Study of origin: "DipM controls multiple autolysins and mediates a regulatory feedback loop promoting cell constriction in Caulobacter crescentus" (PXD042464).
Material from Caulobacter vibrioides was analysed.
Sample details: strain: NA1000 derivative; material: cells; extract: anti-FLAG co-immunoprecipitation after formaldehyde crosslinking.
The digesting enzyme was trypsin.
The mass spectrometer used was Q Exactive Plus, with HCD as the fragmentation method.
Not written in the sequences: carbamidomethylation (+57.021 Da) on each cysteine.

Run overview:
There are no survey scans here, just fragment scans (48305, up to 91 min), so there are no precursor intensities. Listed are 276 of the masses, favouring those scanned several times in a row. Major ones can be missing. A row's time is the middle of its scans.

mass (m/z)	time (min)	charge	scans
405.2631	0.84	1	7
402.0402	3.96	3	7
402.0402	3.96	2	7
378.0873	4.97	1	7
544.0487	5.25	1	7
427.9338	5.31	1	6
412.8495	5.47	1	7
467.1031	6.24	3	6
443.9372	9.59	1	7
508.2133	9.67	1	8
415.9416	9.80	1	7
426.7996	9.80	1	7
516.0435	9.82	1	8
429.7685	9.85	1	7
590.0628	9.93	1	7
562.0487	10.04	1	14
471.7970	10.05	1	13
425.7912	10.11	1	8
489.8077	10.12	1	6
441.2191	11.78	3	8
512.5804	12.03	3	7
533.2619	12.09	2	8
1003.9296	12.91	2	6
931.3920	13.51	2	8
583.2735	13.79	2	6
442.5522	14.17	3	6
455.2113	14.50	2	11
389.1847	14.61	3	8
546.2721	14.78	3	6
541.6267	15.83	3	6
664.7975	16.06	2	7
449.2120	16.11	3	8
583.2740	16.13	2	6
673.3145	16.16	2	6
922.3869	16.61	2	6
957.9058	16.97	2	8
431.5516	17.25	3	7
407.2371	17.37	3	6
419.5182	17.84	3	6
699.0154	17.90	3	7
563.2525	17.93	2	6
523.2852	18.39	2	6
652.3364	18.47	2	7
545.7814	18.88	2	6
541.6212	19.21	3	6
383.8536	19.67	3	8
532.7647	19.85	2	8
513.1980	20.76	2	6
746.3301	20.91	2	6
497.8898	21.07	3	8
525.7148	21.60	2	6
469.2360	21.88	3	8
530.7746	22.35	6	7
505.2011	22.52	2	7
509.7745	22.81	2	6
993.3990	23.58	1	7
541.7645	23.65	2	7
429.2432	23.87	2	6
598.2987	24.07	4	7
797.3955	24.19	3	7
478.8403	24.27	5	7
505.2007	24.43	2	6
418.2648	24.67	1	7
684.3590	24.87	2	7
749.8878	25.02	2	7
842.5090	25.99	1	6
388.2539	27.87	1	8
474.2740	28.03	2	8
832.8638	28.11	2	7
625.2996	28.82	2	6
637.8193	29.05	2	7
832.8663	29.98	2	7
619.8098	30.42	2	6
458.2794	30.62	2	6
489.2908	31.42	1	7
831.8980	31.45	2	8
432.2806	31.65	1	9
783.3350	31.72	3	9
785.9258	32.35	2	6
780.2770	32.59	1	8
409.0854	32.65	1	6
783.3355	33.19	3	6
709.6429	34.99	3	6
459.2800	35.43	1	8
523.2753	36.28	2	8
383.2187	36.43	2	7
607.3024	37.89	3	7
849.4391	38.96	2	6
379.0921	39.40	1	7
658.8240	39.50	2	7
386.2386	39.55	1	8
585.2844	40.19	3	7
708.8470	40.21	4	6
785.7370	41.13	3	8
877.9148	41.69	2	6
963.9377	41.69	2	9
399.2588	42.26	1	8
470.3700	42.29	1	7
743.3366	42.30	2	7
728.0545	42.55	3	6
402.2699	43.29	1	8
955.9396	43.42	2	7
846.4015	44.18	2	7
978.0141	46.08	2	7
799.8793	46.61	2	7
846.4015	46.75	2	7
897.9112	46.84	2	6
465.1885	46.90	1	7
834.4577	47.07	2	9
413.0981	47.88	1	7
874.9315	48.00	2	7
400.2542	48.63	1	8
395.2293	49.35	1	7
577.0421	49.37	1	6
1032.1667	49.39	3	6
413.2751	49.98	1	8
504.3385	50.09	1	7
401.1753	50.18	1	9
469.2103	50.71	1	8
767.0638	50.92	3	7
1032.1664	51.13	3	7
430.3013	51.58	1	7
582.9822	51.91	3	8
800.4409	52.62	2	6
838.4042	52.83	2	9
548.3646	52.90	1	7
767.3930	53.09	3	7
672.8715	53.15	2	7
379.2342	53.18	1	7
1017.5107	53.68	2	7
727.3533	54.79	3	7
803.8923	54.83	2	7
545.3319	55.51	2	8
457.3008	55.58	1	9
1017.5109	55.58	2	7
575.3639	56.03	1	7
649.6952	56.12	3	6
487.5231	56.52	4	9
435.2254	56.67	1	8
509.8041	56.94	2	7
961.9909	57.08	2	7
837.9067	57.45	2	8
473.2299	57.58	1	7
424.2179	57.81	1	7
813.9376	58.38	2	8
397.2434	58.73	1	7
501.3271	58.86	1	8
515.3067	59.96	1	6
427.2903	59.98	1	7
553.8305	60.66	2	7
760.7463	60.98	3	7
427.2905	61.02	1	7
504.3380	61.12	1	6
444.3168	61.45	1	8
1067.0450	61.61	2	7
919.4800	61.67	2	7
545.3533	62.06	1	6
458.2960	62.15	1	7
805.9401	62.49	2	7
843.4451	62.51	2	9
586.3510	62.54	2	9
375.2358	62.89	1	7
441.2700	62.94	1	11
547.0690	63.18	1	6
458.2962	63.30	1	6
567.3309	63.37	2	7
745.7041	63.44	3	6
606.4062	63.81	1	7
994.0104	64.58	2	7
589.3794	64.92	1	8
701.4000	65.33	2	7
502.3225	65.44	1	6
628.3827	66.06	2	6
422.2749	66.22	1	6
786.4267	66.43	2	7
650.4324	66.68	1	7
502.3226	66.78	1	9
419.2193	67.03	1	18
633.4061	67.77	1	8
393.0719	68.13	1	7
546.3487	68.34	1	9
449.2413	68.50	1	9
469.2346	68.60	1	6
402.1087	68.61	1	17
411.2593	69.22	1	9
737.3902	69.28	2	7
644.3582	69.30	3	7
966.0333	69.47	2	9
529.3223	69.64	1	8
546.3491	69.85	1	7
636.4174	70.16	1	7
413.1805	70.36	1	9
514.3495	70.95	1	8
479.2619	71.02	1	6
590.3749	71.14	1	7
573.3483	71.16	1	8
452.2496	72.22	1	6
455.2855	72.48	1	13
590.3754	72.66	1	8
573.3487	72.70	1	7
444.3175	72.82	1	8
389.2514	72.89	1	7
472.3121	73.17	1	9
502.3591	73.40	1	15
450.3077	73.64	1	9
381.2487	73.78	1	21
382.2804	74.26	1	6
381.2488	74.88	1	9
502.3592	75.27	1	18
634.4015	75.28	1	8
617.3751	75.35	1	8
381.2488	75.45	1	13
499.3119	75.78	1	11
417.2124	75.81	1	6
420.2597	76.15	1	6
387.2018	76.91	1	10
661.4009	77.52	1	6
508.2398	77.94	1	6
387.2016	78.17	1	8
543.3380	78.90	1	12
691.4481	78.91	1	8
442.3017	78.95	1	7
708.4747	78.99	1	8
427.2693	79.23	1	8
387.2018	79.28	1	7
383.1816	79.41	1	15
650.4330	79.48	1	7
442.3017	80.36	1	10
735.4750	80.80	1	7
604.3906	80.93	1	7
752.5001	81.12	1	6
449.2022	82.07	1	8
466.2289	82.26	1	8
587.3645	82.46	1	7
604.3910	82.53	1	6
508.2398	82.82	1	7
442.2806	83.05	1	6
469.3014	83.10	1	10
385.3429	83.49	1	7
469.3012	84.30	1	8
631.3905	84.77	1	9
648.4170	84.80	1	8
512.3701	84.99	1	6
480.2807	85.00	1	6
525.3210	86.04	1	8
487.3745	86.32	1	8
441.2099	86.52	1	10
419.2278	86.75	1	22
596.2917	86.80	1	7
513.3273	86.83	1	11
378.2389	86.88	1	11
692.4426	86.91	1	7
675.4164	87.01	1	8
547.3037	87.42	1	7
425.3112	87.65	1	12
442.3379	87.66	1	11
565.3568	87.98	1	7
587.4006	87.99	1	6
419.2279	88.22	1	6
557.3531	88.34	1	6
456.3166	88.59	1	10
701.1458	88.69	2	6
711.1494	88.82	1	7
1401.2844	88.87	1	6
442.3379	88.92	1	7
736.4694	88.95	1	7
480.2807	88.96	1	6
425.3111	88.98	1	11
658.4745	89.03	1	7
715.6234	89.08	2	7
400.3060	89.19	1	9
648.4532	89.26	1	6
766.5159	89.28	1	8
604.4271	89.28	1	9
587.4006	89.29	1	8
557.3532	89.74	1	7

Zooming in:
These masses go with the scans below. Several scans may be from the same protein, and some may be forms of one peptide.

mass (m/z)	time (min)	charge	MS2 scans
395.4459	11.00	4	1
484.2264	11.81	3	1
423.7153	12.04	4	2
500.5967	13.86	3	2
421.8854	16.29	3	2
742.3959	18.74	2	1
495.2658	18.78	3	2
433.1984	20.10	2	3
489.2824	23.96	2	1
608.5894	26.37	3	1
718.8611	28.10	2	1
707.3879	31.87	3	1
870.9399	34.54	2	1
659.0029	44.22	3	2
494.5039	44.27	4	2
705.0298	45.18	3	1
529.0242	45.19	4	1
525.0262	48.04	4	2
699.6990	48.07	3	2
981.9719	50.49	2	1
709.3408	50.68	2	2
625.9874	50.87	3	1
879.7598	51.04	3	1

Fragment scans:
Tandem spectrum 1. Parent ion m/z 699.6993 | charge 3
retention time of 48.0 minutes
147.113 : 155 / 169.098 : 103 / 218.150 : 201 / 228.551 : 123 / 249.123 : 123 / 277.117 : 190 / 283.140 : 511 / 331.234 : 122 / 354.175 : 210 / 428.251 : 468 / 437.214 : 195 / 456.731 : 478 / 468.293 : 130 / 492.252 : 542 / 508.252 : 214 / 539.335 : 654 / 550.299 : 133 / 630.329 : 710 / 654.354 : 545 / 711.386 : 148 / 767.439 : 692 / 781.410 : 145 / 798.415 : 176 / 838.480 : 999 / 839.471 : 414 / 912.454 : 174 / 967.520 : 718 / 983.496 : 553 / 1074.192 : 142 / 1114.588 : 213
Proposed peptide: AMKGELPANAFEALDAHIAK [confident, 99%]
Interpreted peaks: y1 at 147.113 | PA internal at 169.098 | y2 at 218.150 | FE-28 internal at 249.123 | FE internal at 277.117 | PAN internal at 283.140 | y3 at 331.234 | PANA internal at 354.175 | KGEL internal at 428.251 | LDAH internal at 437.214 | b9^2 at 456.731 | y4 at 468.293 | b10^2 at 492.252 | y5 at 539.335 | b6 at 630.329 | y6 at 654.354 | y7 at 767.439 | b8 at 798.415 | y8 at 838.480 | b9 at 912.454 | y9 at 967.520 | b10 at 983.496 | y10 at 1114.588

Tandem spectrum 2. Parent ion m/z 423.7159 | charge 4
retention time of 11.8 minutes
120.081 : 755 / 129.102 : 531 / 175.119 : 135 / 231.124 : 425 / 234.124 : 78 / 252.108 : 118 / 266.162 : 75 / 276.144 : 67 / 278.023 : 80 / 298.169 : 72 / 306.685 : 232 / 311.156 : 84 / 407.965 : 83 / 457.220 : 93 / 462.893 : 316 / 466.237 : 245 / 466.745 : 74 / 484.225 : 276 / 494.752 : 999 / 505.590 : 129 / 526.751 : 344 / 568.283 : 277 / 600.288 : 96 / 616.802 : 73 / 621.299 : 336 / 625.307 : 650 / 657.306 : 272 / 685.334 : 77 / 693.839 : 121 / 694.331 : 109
Proposed peptide: LKHNFGM[+15.9949]ARPEGYR [probable, 90%]
Interpreted peaks: Imm-F at 120.081 | y1 at 175.119 | y5^2 at 311.156 | y12^3 at 484.225 | y9-64^2 at 494.752 | y9^2 at 526.751 | y10-64^2 at 568.283 | y10^2 at 600.288 | y5 at 621.299 | y11-64^2 at 625.307 | y11^2 at 657.306

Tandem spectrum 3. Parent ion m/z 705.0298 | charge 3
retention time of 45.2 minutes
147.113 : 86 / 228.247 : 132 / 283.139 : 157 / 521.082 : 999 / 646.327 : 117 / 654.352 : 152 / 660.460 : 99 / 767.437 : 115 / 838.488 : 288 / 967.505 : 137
Relative to scan 1, the neutral mass is about 15.99 Da heavier. The peaks in common include scan 1's y1, y6, y7, y8 and y9. Shifted by that mass: scan 1's b6 to 646.327.
Proposed peptide: AM[+15.9949]KGELPANAFEALDAHIAK [probable, 90%]
Interpreted peaks: y1 at 147.113 | PAN internal at 283.139 | b6 at 646.327 | y6 at 654.352 | y7 at 767.437 | y8 at 838.488 | y9 at 967.505

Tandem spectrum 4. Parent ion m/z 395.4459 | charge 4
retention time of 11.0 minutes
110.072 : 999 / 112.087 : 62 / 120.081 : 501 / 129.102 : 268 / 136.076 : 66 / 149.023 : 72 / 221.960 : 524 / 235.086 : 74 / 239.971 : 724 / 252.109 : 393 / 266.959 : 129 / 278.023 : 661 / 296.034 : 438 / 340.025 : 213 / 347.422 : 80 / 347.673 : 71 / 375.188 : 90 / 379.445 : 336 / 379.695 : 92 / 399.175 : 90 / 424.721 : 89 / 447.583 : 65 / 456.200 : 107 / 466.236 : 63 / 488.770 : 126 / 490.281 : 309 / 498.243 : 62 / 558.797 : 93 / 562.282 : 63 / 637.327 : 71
Proposed peptide: HNFGM[+15.9949]ARPEGYRK [probable, 90%]
Interpreted peaks: Imm-H at 110.072 | Imm-R-17 at 112.087 | Imm-F at 120.081 | y1-18 at 129.102 | Imm-Y at 136.076 | b2-17 at 235.086 | b2 at 252.109 | y9^3 at 375.188 | precursor-64^4 at 379.445 | precursor-64^4 13C at 379.695 | b3 at 399.175 | b4 at 456.200 | y8^2 at 488.770 | y9^2 at 562.282

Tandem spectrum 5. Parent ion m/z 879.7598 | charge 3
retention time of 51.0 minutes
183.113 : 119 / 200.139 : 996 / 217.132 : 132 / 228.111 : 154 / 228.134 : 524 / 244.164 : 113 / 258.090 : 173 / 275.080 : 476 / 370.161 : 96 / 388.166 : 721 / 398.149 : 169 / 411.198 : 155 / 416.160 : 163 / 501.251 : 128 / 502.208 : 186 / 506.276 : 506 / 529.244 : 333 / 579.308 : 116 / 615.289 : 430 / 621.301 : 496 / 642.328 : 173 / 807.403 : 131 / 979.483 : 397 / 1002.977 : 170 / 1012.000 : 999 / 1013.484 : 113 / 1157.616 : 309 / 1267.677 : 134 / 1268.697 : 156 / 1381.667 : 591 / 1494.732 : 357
Proposed peptide: none found

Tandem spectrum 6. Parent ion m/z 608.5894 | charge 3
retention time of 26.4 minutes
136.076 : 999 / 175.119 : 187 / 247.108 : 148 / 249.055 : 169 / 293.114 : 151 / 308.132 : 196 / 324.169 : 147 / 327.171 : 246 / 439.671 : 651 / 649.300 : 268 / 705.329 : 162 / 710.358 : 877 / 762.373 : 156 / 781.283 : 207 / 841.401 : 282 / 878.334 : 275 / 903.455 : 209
Proposed peptide: none found

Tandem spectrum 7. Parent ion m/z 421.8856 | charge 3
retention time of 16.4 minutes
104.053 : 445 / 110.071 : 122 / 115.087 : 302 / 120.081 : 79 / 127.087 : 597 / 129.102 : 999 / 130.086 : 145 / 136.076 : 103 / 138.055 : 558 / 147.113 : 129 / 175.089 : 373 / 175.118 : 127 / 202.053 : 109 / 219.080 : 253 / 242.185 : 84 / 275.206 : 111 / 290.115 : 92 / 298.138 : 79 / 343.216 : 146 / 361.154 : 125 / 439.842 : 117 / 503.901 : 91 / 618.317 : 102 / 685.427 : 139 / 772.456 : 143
Proposed peptide: AM[+15.9949]AAMSPAELKK [confident, 99%]
Interpreted peaks: Imm-M at 104.053 | y1-18 at 129.102 | y1-17 at 130.086 | y1 at 147.113 | b2 at 219.080 | y2 at 275.206 | b3 at 290.115 | PAE internal at 298.138 | y6^2 at 343.216 | b4 at 361.154 | y6 at 685.427 | y7 at 772.456

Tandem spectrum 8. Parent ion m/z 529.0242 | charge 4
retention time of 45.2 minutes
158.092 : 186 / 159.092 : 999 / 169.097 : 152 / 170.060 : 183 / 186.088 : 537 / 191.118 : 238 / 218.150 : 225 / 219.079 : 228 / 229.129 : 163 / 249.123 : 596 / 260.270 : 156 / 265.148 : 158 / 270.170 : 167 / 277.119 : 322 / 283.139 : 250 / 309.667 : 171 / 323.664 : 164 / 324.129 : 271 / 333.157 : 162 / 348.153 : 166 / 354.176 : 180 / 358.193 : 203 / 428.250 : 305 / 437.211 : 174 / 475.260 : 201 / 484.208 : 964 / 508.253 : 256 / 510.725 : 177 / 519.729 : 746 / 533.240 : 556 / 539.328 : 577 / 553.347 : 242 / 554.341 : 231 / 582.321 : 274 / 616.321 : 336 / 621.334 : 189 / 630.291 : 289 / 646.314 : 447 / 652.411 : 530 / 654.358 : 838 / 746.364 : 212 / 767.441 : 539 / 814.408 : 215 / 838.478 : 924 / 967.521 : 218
Same neutral mass as scan 3, in a different charge state and at about the same time. Shared peaks include that scan's b6, y6, y7, y8 and y9.
Proposed peptide: AM[+15.9949]KGELPANAFEALDAHIAK [confident, 99%]
Interpreted peaks: y2 at 218.150 | b2 at 219.079 | y5^2 at 270.170 | PAN internal at 283.139 | b6^2 at 323.664 | DAH internal at 324.129 | M[+15.9949]KG internal at 333.157 | AFE internal at 348.153 | PANA internal at 354.176 | KGEL internal at 428.250 | y9-18^2 at 475.260 | b5 at 533.240 | y5 at 539.328 | b6-64 at 582.321 | PANAFE internal at 630.291 | b6 at 646.314 | y6 at 654.358 | y7 at 767.441 | b8 at 814.408 | y8 at 838.478 | y9 at 967.521

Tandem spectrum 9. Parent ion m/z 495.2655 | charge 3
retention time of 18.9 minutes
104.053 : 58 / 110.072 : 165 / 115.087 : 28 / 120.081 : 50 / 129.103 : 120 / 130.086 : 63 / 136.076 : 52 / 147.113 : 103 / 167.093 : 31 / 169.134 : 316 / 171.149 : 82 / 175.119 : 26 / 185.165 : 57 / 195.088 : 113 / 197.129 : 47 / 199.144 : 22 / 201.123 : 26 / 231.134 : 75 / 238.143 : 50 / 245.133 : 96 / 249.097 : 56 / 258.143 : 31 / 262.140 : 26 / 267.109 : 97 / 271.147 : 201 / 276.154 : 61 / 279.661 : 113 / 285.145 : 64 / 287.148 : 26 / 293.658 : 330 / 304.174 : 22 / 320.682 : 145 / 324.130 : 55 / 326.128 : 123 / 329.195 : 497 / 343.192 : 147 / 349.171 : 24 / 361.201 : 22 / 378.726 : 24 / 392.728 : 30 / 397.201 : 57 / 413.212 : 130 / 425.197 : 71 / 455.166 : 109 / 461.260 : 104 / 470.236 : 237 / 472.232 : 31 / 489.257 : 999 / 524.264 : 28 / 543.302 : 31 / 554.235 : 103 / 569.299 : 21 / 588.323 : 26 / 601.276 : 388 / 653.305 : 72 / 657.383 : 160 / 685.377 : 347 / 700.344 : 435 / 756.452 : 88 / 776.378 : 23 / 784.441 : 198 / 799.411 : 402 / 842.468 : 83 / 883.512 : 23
Proposed peptide: FRGQPVVVMGHEK [confident, 99%]
Interpreted peaks: Imm-M at 104.053 | Imm-H at 110.072 | Imm-F at 120.081 | y1-18 at 129.103 | y1-17 at 130.086 | y1 at 147.113 | GH-28 internal at 167.093 | PV-28 internal at 169.134 | VV-28 internal at 171.149 | GH internal at 195.088 | PV internal at 197.129 | VV internal at 199.144 | b4^2 at 245.133 | HE-18 internal at 249.097 | y2-18 at 258.143 | HE internal at 267.109 | y2 at 276.154 | b5-17^2 at 285.145 | b2-17 at 287.148 | b5^2 at 293.658 | b2 at 304.174 | GHE internal at 324.130 | MGH internal at 326.128 | b6^2 at 343.192 | b3 at 361.201 | b7^2 at 392.728 | y3 at 413.212 | VMGH internal at 425.197 | a4 at 461.260 | y4 at 470.236 | b4-17 at 472.232 | b4 at 489.257 | y5 at 601.276 | a6 at 657.383 | b6 at 685.377 | y6 at 700.344 | a7 at 756.452 | b7 at 784.441 | y7 at 799.411 | b8 at 883.512

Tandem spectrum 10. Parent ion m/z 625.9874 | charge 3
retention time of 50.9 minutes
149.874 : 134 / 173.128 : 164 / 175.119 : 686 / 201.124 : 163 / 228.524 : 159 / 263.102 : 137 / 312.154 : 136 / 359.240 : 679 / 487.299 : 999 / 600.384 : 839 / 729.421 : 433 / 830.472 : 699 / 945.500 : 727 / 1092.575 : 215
Proposed peptide: LSETAGPGAFDTEIQALR [confident, 99%]
Interpreted peaks: a2 at 173.128 | y1 at 175.119 | b2 at 201.124 | FD internal at 263.102 | b3-18 at 312.154 | y3 at 359.240 | y4 at 487.299 | y5 at 600.384 | y6 at 729.421 | y7 at 830.472 | y8 at 945.500 | y9 at 1092.575

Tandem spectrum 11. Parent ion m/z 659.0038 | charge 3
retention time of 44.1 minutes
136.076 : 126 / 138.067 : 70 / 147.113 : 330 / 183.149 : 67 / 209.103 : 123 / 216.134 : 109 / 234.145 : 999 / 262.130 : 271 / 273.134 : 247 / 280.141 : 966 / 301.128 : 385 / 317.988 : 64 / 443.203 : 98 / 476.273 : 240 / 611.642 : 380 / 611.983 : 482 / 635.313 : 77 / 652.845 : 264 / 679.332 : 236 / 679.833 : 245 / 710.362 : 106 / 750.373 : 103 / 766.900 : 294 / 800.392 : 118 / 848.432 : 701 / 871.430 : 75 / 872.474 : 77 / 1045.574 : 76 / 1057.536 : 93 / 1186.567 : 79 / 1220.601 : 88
Proposed peptide: AAHYLDFERPIADLESK [confident, 99%]
Interpreted peaks: Imm-Y at 136.076 | y1 at 147.113 | AH internal at 209.103 | y2-18 at 216.134 | y2 at 234.145 | b3-18 at 262.130 | HY-28 internal at 273.134 | b3 at 280.141 | HY internal at 301.128 | b4 at 443.203 | y4 at 476.273 | y15^3 at 611.642 | y11^2 at 652.845 | y12^2 at 710.362 | b13^2 at 750.373 | y13^2 at 766.900 | y14^2 at 848.432 | b15^2 at 871.430 | y8 at 872.474

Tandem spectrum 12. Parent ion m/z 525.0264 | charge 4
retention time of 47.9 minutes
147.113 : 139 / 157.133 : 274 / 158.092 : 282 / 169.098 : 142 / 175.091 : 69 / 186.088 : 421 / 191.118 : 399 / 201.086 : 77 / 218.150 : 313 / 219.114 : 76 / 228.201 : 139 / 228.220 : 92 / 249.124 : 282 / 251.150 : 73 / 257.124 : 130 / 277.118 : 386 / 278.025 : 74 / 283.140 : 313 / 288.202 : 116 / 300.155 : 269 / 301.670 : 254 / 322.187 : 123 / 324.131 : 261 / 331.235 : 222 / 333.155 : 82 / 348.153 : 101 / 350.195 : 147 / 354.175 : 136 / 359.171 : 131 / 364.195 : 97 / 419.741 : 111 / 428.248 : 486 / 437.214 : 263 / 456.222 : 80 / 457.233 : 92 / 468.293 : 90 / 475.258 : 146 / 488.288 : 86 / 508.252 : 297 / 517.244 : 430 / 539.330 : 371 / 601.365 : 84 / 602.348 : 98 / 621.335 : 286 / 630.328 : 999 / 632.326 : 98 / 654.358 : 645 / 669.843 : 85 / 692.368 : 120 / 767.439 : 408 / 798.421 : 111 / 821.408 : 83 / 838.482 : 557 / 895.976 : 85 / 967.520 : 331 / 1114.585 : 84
Same neutral mass as scan 1, at another charge and at about the same time. Shared peaks include that scan's y3, y4, y5, y6, y7, y8, y9 and y10.
Proposed peptide: AMKGELPANAFEALDAHIAK [confident, 99%]
Interpreted peaks: y1 at 147.113 | PA internal at 169.098 | a2 at 175.091 | b4-17^2 at 186.088 | AF-28 internal at 191.118 | EA internal at 201.086 | y2 at 218.150 | AF internal at 219.114 | FE-28 internal at 249.124 | HI internal at 251.150 | ANA internal at 257.124 | FE internal at 277.118 | PAN internal at 283.140 | GEL internal at 300.155 | AHI internal at 322.187 | DAH internal at 324.131 | y3 at 331.235 | NAF internal at 333.155 | AFE internal at 348.153 | PANA internal at 354.175 | b7^2 at 364.195 | y8^2 at 419.741 | KGEL internal at 428.248 | LDAH internal at 437.214 | y4 at 468.293 | y9-18^2 at 475.258 | b5 at 517.244 | y5 at 539.330 | b6 at 630.328 | y6 at 654.358 | y7 at 767.439 | b8 at 798.421 | y8 at 838.482 | y9 at 967.520 | y10 at 1114.585

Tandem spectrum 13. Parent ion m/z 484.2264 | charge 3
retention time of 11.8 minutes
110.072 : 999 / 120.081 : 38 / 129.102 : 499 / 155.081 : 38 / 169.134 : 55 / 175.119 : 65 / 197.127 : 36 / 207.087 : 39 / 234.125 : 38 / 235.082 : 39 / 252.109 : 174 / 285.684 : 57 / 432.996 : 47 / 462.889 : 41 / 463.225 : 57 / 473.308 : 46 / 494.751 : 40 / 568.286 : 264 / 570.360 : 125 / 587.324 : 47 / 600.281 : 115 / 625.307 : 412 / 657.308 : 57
Relative to scan 2, the neutral mass is about 241.18 Da lighter. Recurring here: scan 2's y1, y10^2 and y11^2.
Proposed peptide: HNFGM[+15.9949]ARPEGYR [probable, 90%]
Interpreted peaks: Imm-H at 110.072 | Imm-F at 120.081 | y1 at 175.119 | b2-17 at 235.082 | b2 at 252.109 | y10-64^2 at 568.286 | y10^2 at 600.281 | y11-64^2 at 625.307 | y11^2 at 657.308

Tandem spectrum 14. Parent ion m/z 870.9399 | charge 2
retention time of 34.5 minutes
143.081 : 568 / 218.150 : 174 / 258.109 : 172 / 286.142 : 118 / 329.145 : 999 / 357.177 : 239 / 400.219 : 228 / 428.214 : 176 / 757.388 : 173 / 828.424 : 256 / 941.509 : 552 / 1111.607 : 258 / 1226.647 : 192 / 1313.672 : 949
Proposed peptide: AAADVSDGLLADSSHIAK [confident, 99%]
Interpreted peaks: b2 at 143.081 | y2 at 218.150 | AAD internal at 258.109 | ADV internal at 286.142 | b4 at 329.145 | AADV internal at 357.177 | a5 at 400.219 | b5 at 428.214 | y7 at 757.388 | y8 at 828.424 | y9 at 941.509 | y11 at 1111.607 | y12 at 1226.647 | y13 at 1313.672

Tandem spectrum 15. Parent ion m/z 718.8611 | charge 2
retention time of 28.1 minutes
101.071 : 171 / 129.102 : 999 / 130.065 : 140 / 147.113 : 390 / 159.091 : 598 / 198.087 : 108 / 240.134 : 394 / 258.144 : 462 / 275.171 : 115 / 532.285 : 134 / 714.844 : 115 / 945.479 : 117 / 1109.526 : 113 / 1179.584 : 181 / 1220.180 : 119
Proposed peptide: KEAYANLDAWQK [probable, 90%]
Interpreted peaks: Imm-Q at 101.071 | y1-18 at 129.102 | y1 at 147.113 | Imm-W at 159.091 | b2-18 at 240.134 | b2 at 258.144 | y2 at 275.171 | y4 at 532.285 | y8 at 945.479 | y10 at 1179.584

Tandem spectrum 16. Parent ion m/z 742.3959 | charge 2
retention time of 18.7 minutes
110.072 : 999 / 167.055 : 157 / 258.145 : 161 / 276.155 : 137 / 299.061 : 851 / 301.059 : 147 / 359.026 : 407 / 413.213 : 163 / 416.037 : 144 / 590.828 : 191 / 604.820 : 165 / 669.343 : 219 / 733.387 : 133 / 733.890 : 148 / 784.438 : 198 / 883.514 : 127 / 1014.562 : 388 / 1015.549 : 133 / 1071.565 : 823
The same neutral mass as scan 9, in a different charge state and at about the same time. Recurring here: scan 9's b7, b8, y2 and y3.
Proposed peptide: FRGQPVVVMGHEK [confident, 98%]
Interpreted peaks: Imm-H at 110.072 | y2-18 at 258.145 | y2 at 276.155 | y3 at 413.213 | b11^2 at 604.820 | b12^2 at 669.343 | precursor-18^2 at 733.387 | precursor-18^2 13C at 733.890 | b7 at 784.438 | b8 at 883.514 | b9 at 1014.562 | b10 at 1071.565

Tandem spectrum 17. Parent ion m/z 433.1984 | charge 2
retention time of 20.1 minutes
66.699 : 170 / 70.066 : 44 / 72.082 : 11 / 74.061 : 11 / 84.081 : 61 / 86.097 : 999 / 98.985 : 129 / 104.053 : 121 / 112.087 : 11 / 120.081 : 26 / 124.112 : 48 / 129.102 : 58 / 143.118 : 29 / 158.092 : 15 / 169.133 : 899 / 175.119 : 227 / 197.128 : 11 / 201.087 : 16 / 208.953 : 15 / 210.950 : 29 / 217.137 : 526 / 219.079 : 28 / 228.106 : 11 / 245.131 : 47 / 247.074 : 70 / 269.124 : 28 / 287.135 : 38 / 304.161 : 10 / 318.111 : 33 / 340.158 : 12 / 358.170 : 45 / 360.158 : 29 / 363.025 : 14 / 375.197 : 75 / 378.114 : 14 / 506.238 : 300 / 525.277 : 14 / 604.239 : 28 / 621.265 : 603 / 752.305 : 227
Proposed peptide: LMDMAER [confident, 99%]
Interpreted peaks: Imm-L/I at 86.097 | Imm-M at 104.053 | Imm-R-17 at 112.087 | y1-17 at 158.092 | y1 at 175.119 | AE internal at 201.087 | a2 at 217.137 | MD-28 internal at 219.079 | b2 at 245.131 | MD internal at 247.074 | y2-17 at 287.135 | y2 at 304.161 | DMA internal at 318.111 | y3-17 at 358.170 | b3 at 360.158 | y3 at 375.197 | MDM internal at 378.114 | y4 at 506.238 | y5-17 at 604.239 | y5 at 621.265 | y6 at 752.305

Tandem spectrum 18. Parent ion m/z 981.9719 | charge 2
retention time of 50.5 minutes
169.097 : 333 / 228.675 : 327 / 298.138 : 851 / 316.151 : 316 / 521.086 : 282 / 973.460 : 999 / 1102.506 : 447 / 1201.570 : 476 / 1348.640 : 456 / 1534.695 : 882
Proposed peptide: VSEIGEFVEGEGVSAYYK [probable, 90%]
Interpreted peaks: b2-18 at 169.097 | b3-18 at 298.138 | b3 at 316.151 | y9 at 973.460 | y10 at 1102.506 | y11 at 1201.570 | y12 at 1348.640 | y14 at 1534.695

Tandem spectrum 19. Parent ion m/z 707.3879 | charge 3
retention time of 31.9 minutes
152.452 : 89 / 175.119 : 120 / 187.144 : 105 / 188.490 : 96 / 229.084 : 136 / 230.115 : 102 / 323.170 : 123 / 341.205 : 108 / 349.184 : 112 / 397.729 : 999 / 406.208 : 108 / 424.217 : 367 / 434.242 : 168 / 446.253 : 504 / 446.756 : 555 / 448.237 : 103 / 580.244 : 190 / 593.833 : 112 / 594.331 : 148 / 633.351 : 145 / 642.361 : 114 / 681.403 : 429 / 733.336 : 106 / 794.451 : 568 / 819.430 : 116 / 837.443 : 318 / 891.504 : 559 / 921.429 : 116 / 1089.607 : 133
Proposed peptide: unidentified

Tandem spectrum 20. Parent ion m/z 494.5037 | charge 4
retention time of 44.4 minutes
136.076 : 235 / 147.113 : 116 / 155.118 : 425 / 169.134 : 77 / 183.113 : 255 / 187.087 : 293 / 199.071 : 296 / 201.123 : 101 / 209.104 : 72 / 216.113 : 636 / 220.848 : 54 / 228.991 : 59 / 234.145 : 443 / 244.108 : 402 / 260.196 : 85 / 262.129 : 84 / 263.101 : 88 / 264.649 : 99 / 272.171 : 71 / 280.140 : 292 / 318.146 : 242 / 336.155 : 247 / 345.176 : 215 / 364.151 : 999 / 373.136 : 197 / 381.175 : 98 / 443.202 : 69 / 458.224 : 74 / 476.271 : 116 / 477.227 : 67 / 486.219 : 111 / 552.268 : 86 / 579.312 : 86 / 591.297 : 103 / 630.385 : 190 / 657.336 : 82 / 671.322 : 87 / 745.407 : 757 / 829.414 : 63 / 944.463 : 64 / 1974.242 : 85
Same neutral mass as scan 11, at another charge and at about the same time. Recurring here: that scan's b3, b4, y1, y2 and y4.
Proposed peptide: AAHYLDFERPIADLESK [confident, 99%]
Interpreted peaks: Imm-Y at 136.076 | y1 at 147.113 | y2 at 234.145 | b3-18 at 262.129 | b3 at 280.140 | y3-18 at 345.176 | b4 at 443.202 | y4 at 476.271 | b9^2 at 552.268 | y10^2 at 579.312 | y5 at 591.297 | b11^2 at 657.336 | b6 at 671.322

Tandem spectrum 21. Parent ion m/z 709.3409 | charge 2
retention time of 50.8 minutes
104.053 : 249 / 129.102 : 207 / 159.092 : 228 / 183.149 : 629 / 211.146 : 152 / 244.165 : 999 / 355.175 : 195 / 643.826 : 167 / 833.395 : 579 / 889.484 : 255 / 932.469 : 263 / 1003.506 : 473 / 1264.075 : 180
Proposed peptide: MPWAVEAIETDR [probable, 90%]
Interpreted peaks: Imm-M at 104.053 | Imm-W at 159.092 | PWA internal at 355.175 | y11^2 at 643.826 | y7 at 833.395 | y8 at 932.469 | y9 at 1003.506

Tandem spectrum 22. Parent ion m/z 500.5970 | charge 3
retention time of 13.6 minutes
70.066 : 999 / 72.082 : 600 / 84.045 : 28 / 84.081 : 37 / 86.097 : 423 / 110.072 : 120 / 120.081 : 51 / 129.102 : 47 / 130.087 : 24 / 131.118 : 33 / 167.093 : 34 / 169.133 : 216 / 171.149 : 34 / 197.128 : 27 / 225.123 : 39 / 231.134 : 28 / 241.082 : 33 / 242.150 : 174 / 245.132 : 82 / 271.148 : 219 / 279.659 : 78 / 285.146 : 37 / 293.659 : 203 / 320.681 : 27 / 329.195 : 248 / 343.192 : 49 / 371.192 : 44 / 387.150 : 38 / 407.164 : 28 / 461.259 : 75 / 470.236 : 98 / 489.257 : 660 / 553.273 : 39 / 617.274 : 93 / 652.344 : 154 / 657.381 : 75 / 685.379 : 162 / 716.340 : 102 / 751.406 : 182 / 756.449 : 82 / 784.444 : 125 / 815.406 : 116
Relative to scan 9, this peptide measures about 15.99 Da heavier. Recurring here: scan 9's b4, b4^2, b5^2, b6, b6^2, b7 and y4. Moved by the same mass: that scan's y5 to 617.274, y6 to 716.340, y7 to 815.406.
Proposed peptide: FRGQPVVVM[+15.9949]GHEK [confident, 99%]
Interpreted peaks: Imm-P at 70.066 | Imm-V at 72.082 | Imm-E-18 at 84.045 | Imm-K-17 at 84.081 | Imm-H at 110.072 | Imm-F at 120.081 | y1-18 at 129.102 | y1-17 at 130.087 | PV-28 internal at 169.133 | PV internal at 197.128 | b4^2 at 245.132 | b5-17^2 at 285.146 | b5^2 at 293.659 | b6^2 at 343.192 | a4 at 461.259 | y4 at 470.236 | b4 at 489.257 | y5-64 at 553.273 | y5 at 617.274 | y6-64 at 652.344 | a6 at 657.381 | b6 at 685.379 | y6 at 716.340 | y7-64 at 751.406 | a7 at 756.449 | b7 at 784.444 | y7 at 815.406

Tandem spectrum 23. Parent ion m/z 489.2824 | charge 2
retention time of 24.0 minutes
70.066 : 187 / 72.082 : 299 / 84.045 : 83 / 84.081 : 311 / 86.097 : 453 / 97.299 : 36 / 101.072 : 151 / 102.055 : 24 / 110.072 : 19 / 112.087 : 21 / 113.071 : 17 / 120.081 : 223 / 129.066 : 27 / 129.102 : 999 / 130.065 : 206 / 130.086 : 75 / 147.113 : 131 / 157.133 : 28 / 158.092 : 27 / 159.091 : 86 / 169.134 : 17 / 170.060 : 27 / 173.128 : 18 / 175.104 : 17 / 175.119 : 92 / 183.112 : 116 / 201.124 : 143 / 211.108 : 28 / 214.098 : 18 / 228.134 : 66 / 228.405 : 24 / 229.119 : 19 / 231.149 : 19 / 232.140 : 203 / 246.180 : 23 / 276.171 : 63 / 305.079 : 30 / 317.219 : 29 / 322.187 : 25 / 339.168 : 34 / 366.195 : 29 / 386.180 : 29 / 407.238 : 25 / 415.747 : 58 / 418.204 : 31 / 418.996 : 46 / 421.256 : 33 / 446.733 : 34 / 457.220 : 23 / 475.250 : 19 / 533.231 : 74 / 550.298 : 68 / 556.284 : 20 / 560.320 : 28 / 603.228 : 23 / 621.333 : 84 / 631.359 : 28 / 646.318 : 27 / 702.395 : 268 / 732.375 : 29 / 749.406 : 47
Proposed peptide: FKAAGWAVK [confident, 99%]
Interpreted peaks: Imm-V at 72.082 | Imm-K-17 at 84.081 | Imm-F at 120.081 | y1-18 at 129.102 | y1-17 at 130.086 | y1 at 147.113 | Imm-W at 159.091 | y2 at 246.180 | b2 at 276.171 | y3 at 317.219 | AAGW internal at 386.180 | y8-17^2 at 407.238 | y8^2 at 415.747 | y5 at 560.320 | y6 at 631.359 | y7 at 702.395

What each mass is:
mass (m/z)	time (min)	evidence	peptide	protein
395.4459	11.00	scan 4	HNFGM[+15.9949]ARPEGYRK	accA
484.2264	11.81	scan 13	HNFGM[+15.9949]ARPEGYR	accA
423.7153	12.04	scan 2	LKHNFGM[+15.9949]ARPEGYR	accA
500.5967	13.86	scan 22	FRGQPVVVM[+15.9949]GHEK	accA
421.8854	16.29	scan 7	AM[+15.9949]AAMSPAELKK	accA
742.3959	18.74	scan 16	FRGQPVVVMGHEK	accA
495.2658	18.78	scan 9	FRGQPVVVMGHEK	accA
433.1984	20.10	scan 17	LMDMAER	accA
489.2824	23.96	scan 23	FKAAGWAVK	Transketolase (A0A0H3CFS6)
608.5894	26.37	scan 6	no label	-
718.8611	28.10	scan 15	KEAYANLDAWQK	accA
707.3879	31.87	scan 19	no label	-
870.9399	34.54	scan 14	AAADVSDGLLADSSHIAK	thiL
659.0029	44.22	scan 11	AAHYLDFERPIADLESK	accA
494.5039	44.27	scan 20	AAHYLDFERPIADLESK	accA
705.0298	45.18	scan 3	AM[+15.9949]KGELPANAFEALDAHIAK	Transketolase (A0A0H3CFS6)
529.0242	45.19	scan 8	AM[+15.9949]KGELPANAFEALDAHIAK	Transketolase (A0A0H3CFS6)
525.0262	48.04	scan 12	AMKGELPANAFEALDAHIAK	Transketolase (A0A0H3CFS6)
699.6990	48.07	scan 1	AMKGELPANAFEALDAHIAK	Transketolase (A0A0H3CFS6)
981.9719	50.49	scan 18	VSEIGEFVEGEGVSAYYK	thiL
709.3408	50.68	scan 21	MPWAVEAIETDR	Aldose 1-epimerase (A0A0H3CCA0)
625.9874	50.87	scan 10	LSETAGPGAFDTEIQALR	accA
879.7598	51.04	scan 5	no label	-

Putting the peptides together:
- Scans 1, 3, 8, 12 and 23: 2 peptides of Transketolase (CCNA_03735, A0A0H3CFS6). These scans cover residues 204-212 and 321-340 of its 653 residues.
- Scans 2, 4, 7, 9, 10, 11, 13, 15, 16, 17, 20 and 22: 9 peptides of Acetyl-coenzyme A carboxylase carboxyl transferase subunit alpha (accA, B8H2N7). These scans cover residues 2-18, 25-42, 50-61, 106-118, 126-140, 144-150 and 294-305 of its 320 residues.
- Scans 14 and 18: 2 peptides of Thiamine-monophosphate kinase (thiL, Q9A8J2). These scans cover residues 236-253 and 321-338 of its 352 residues.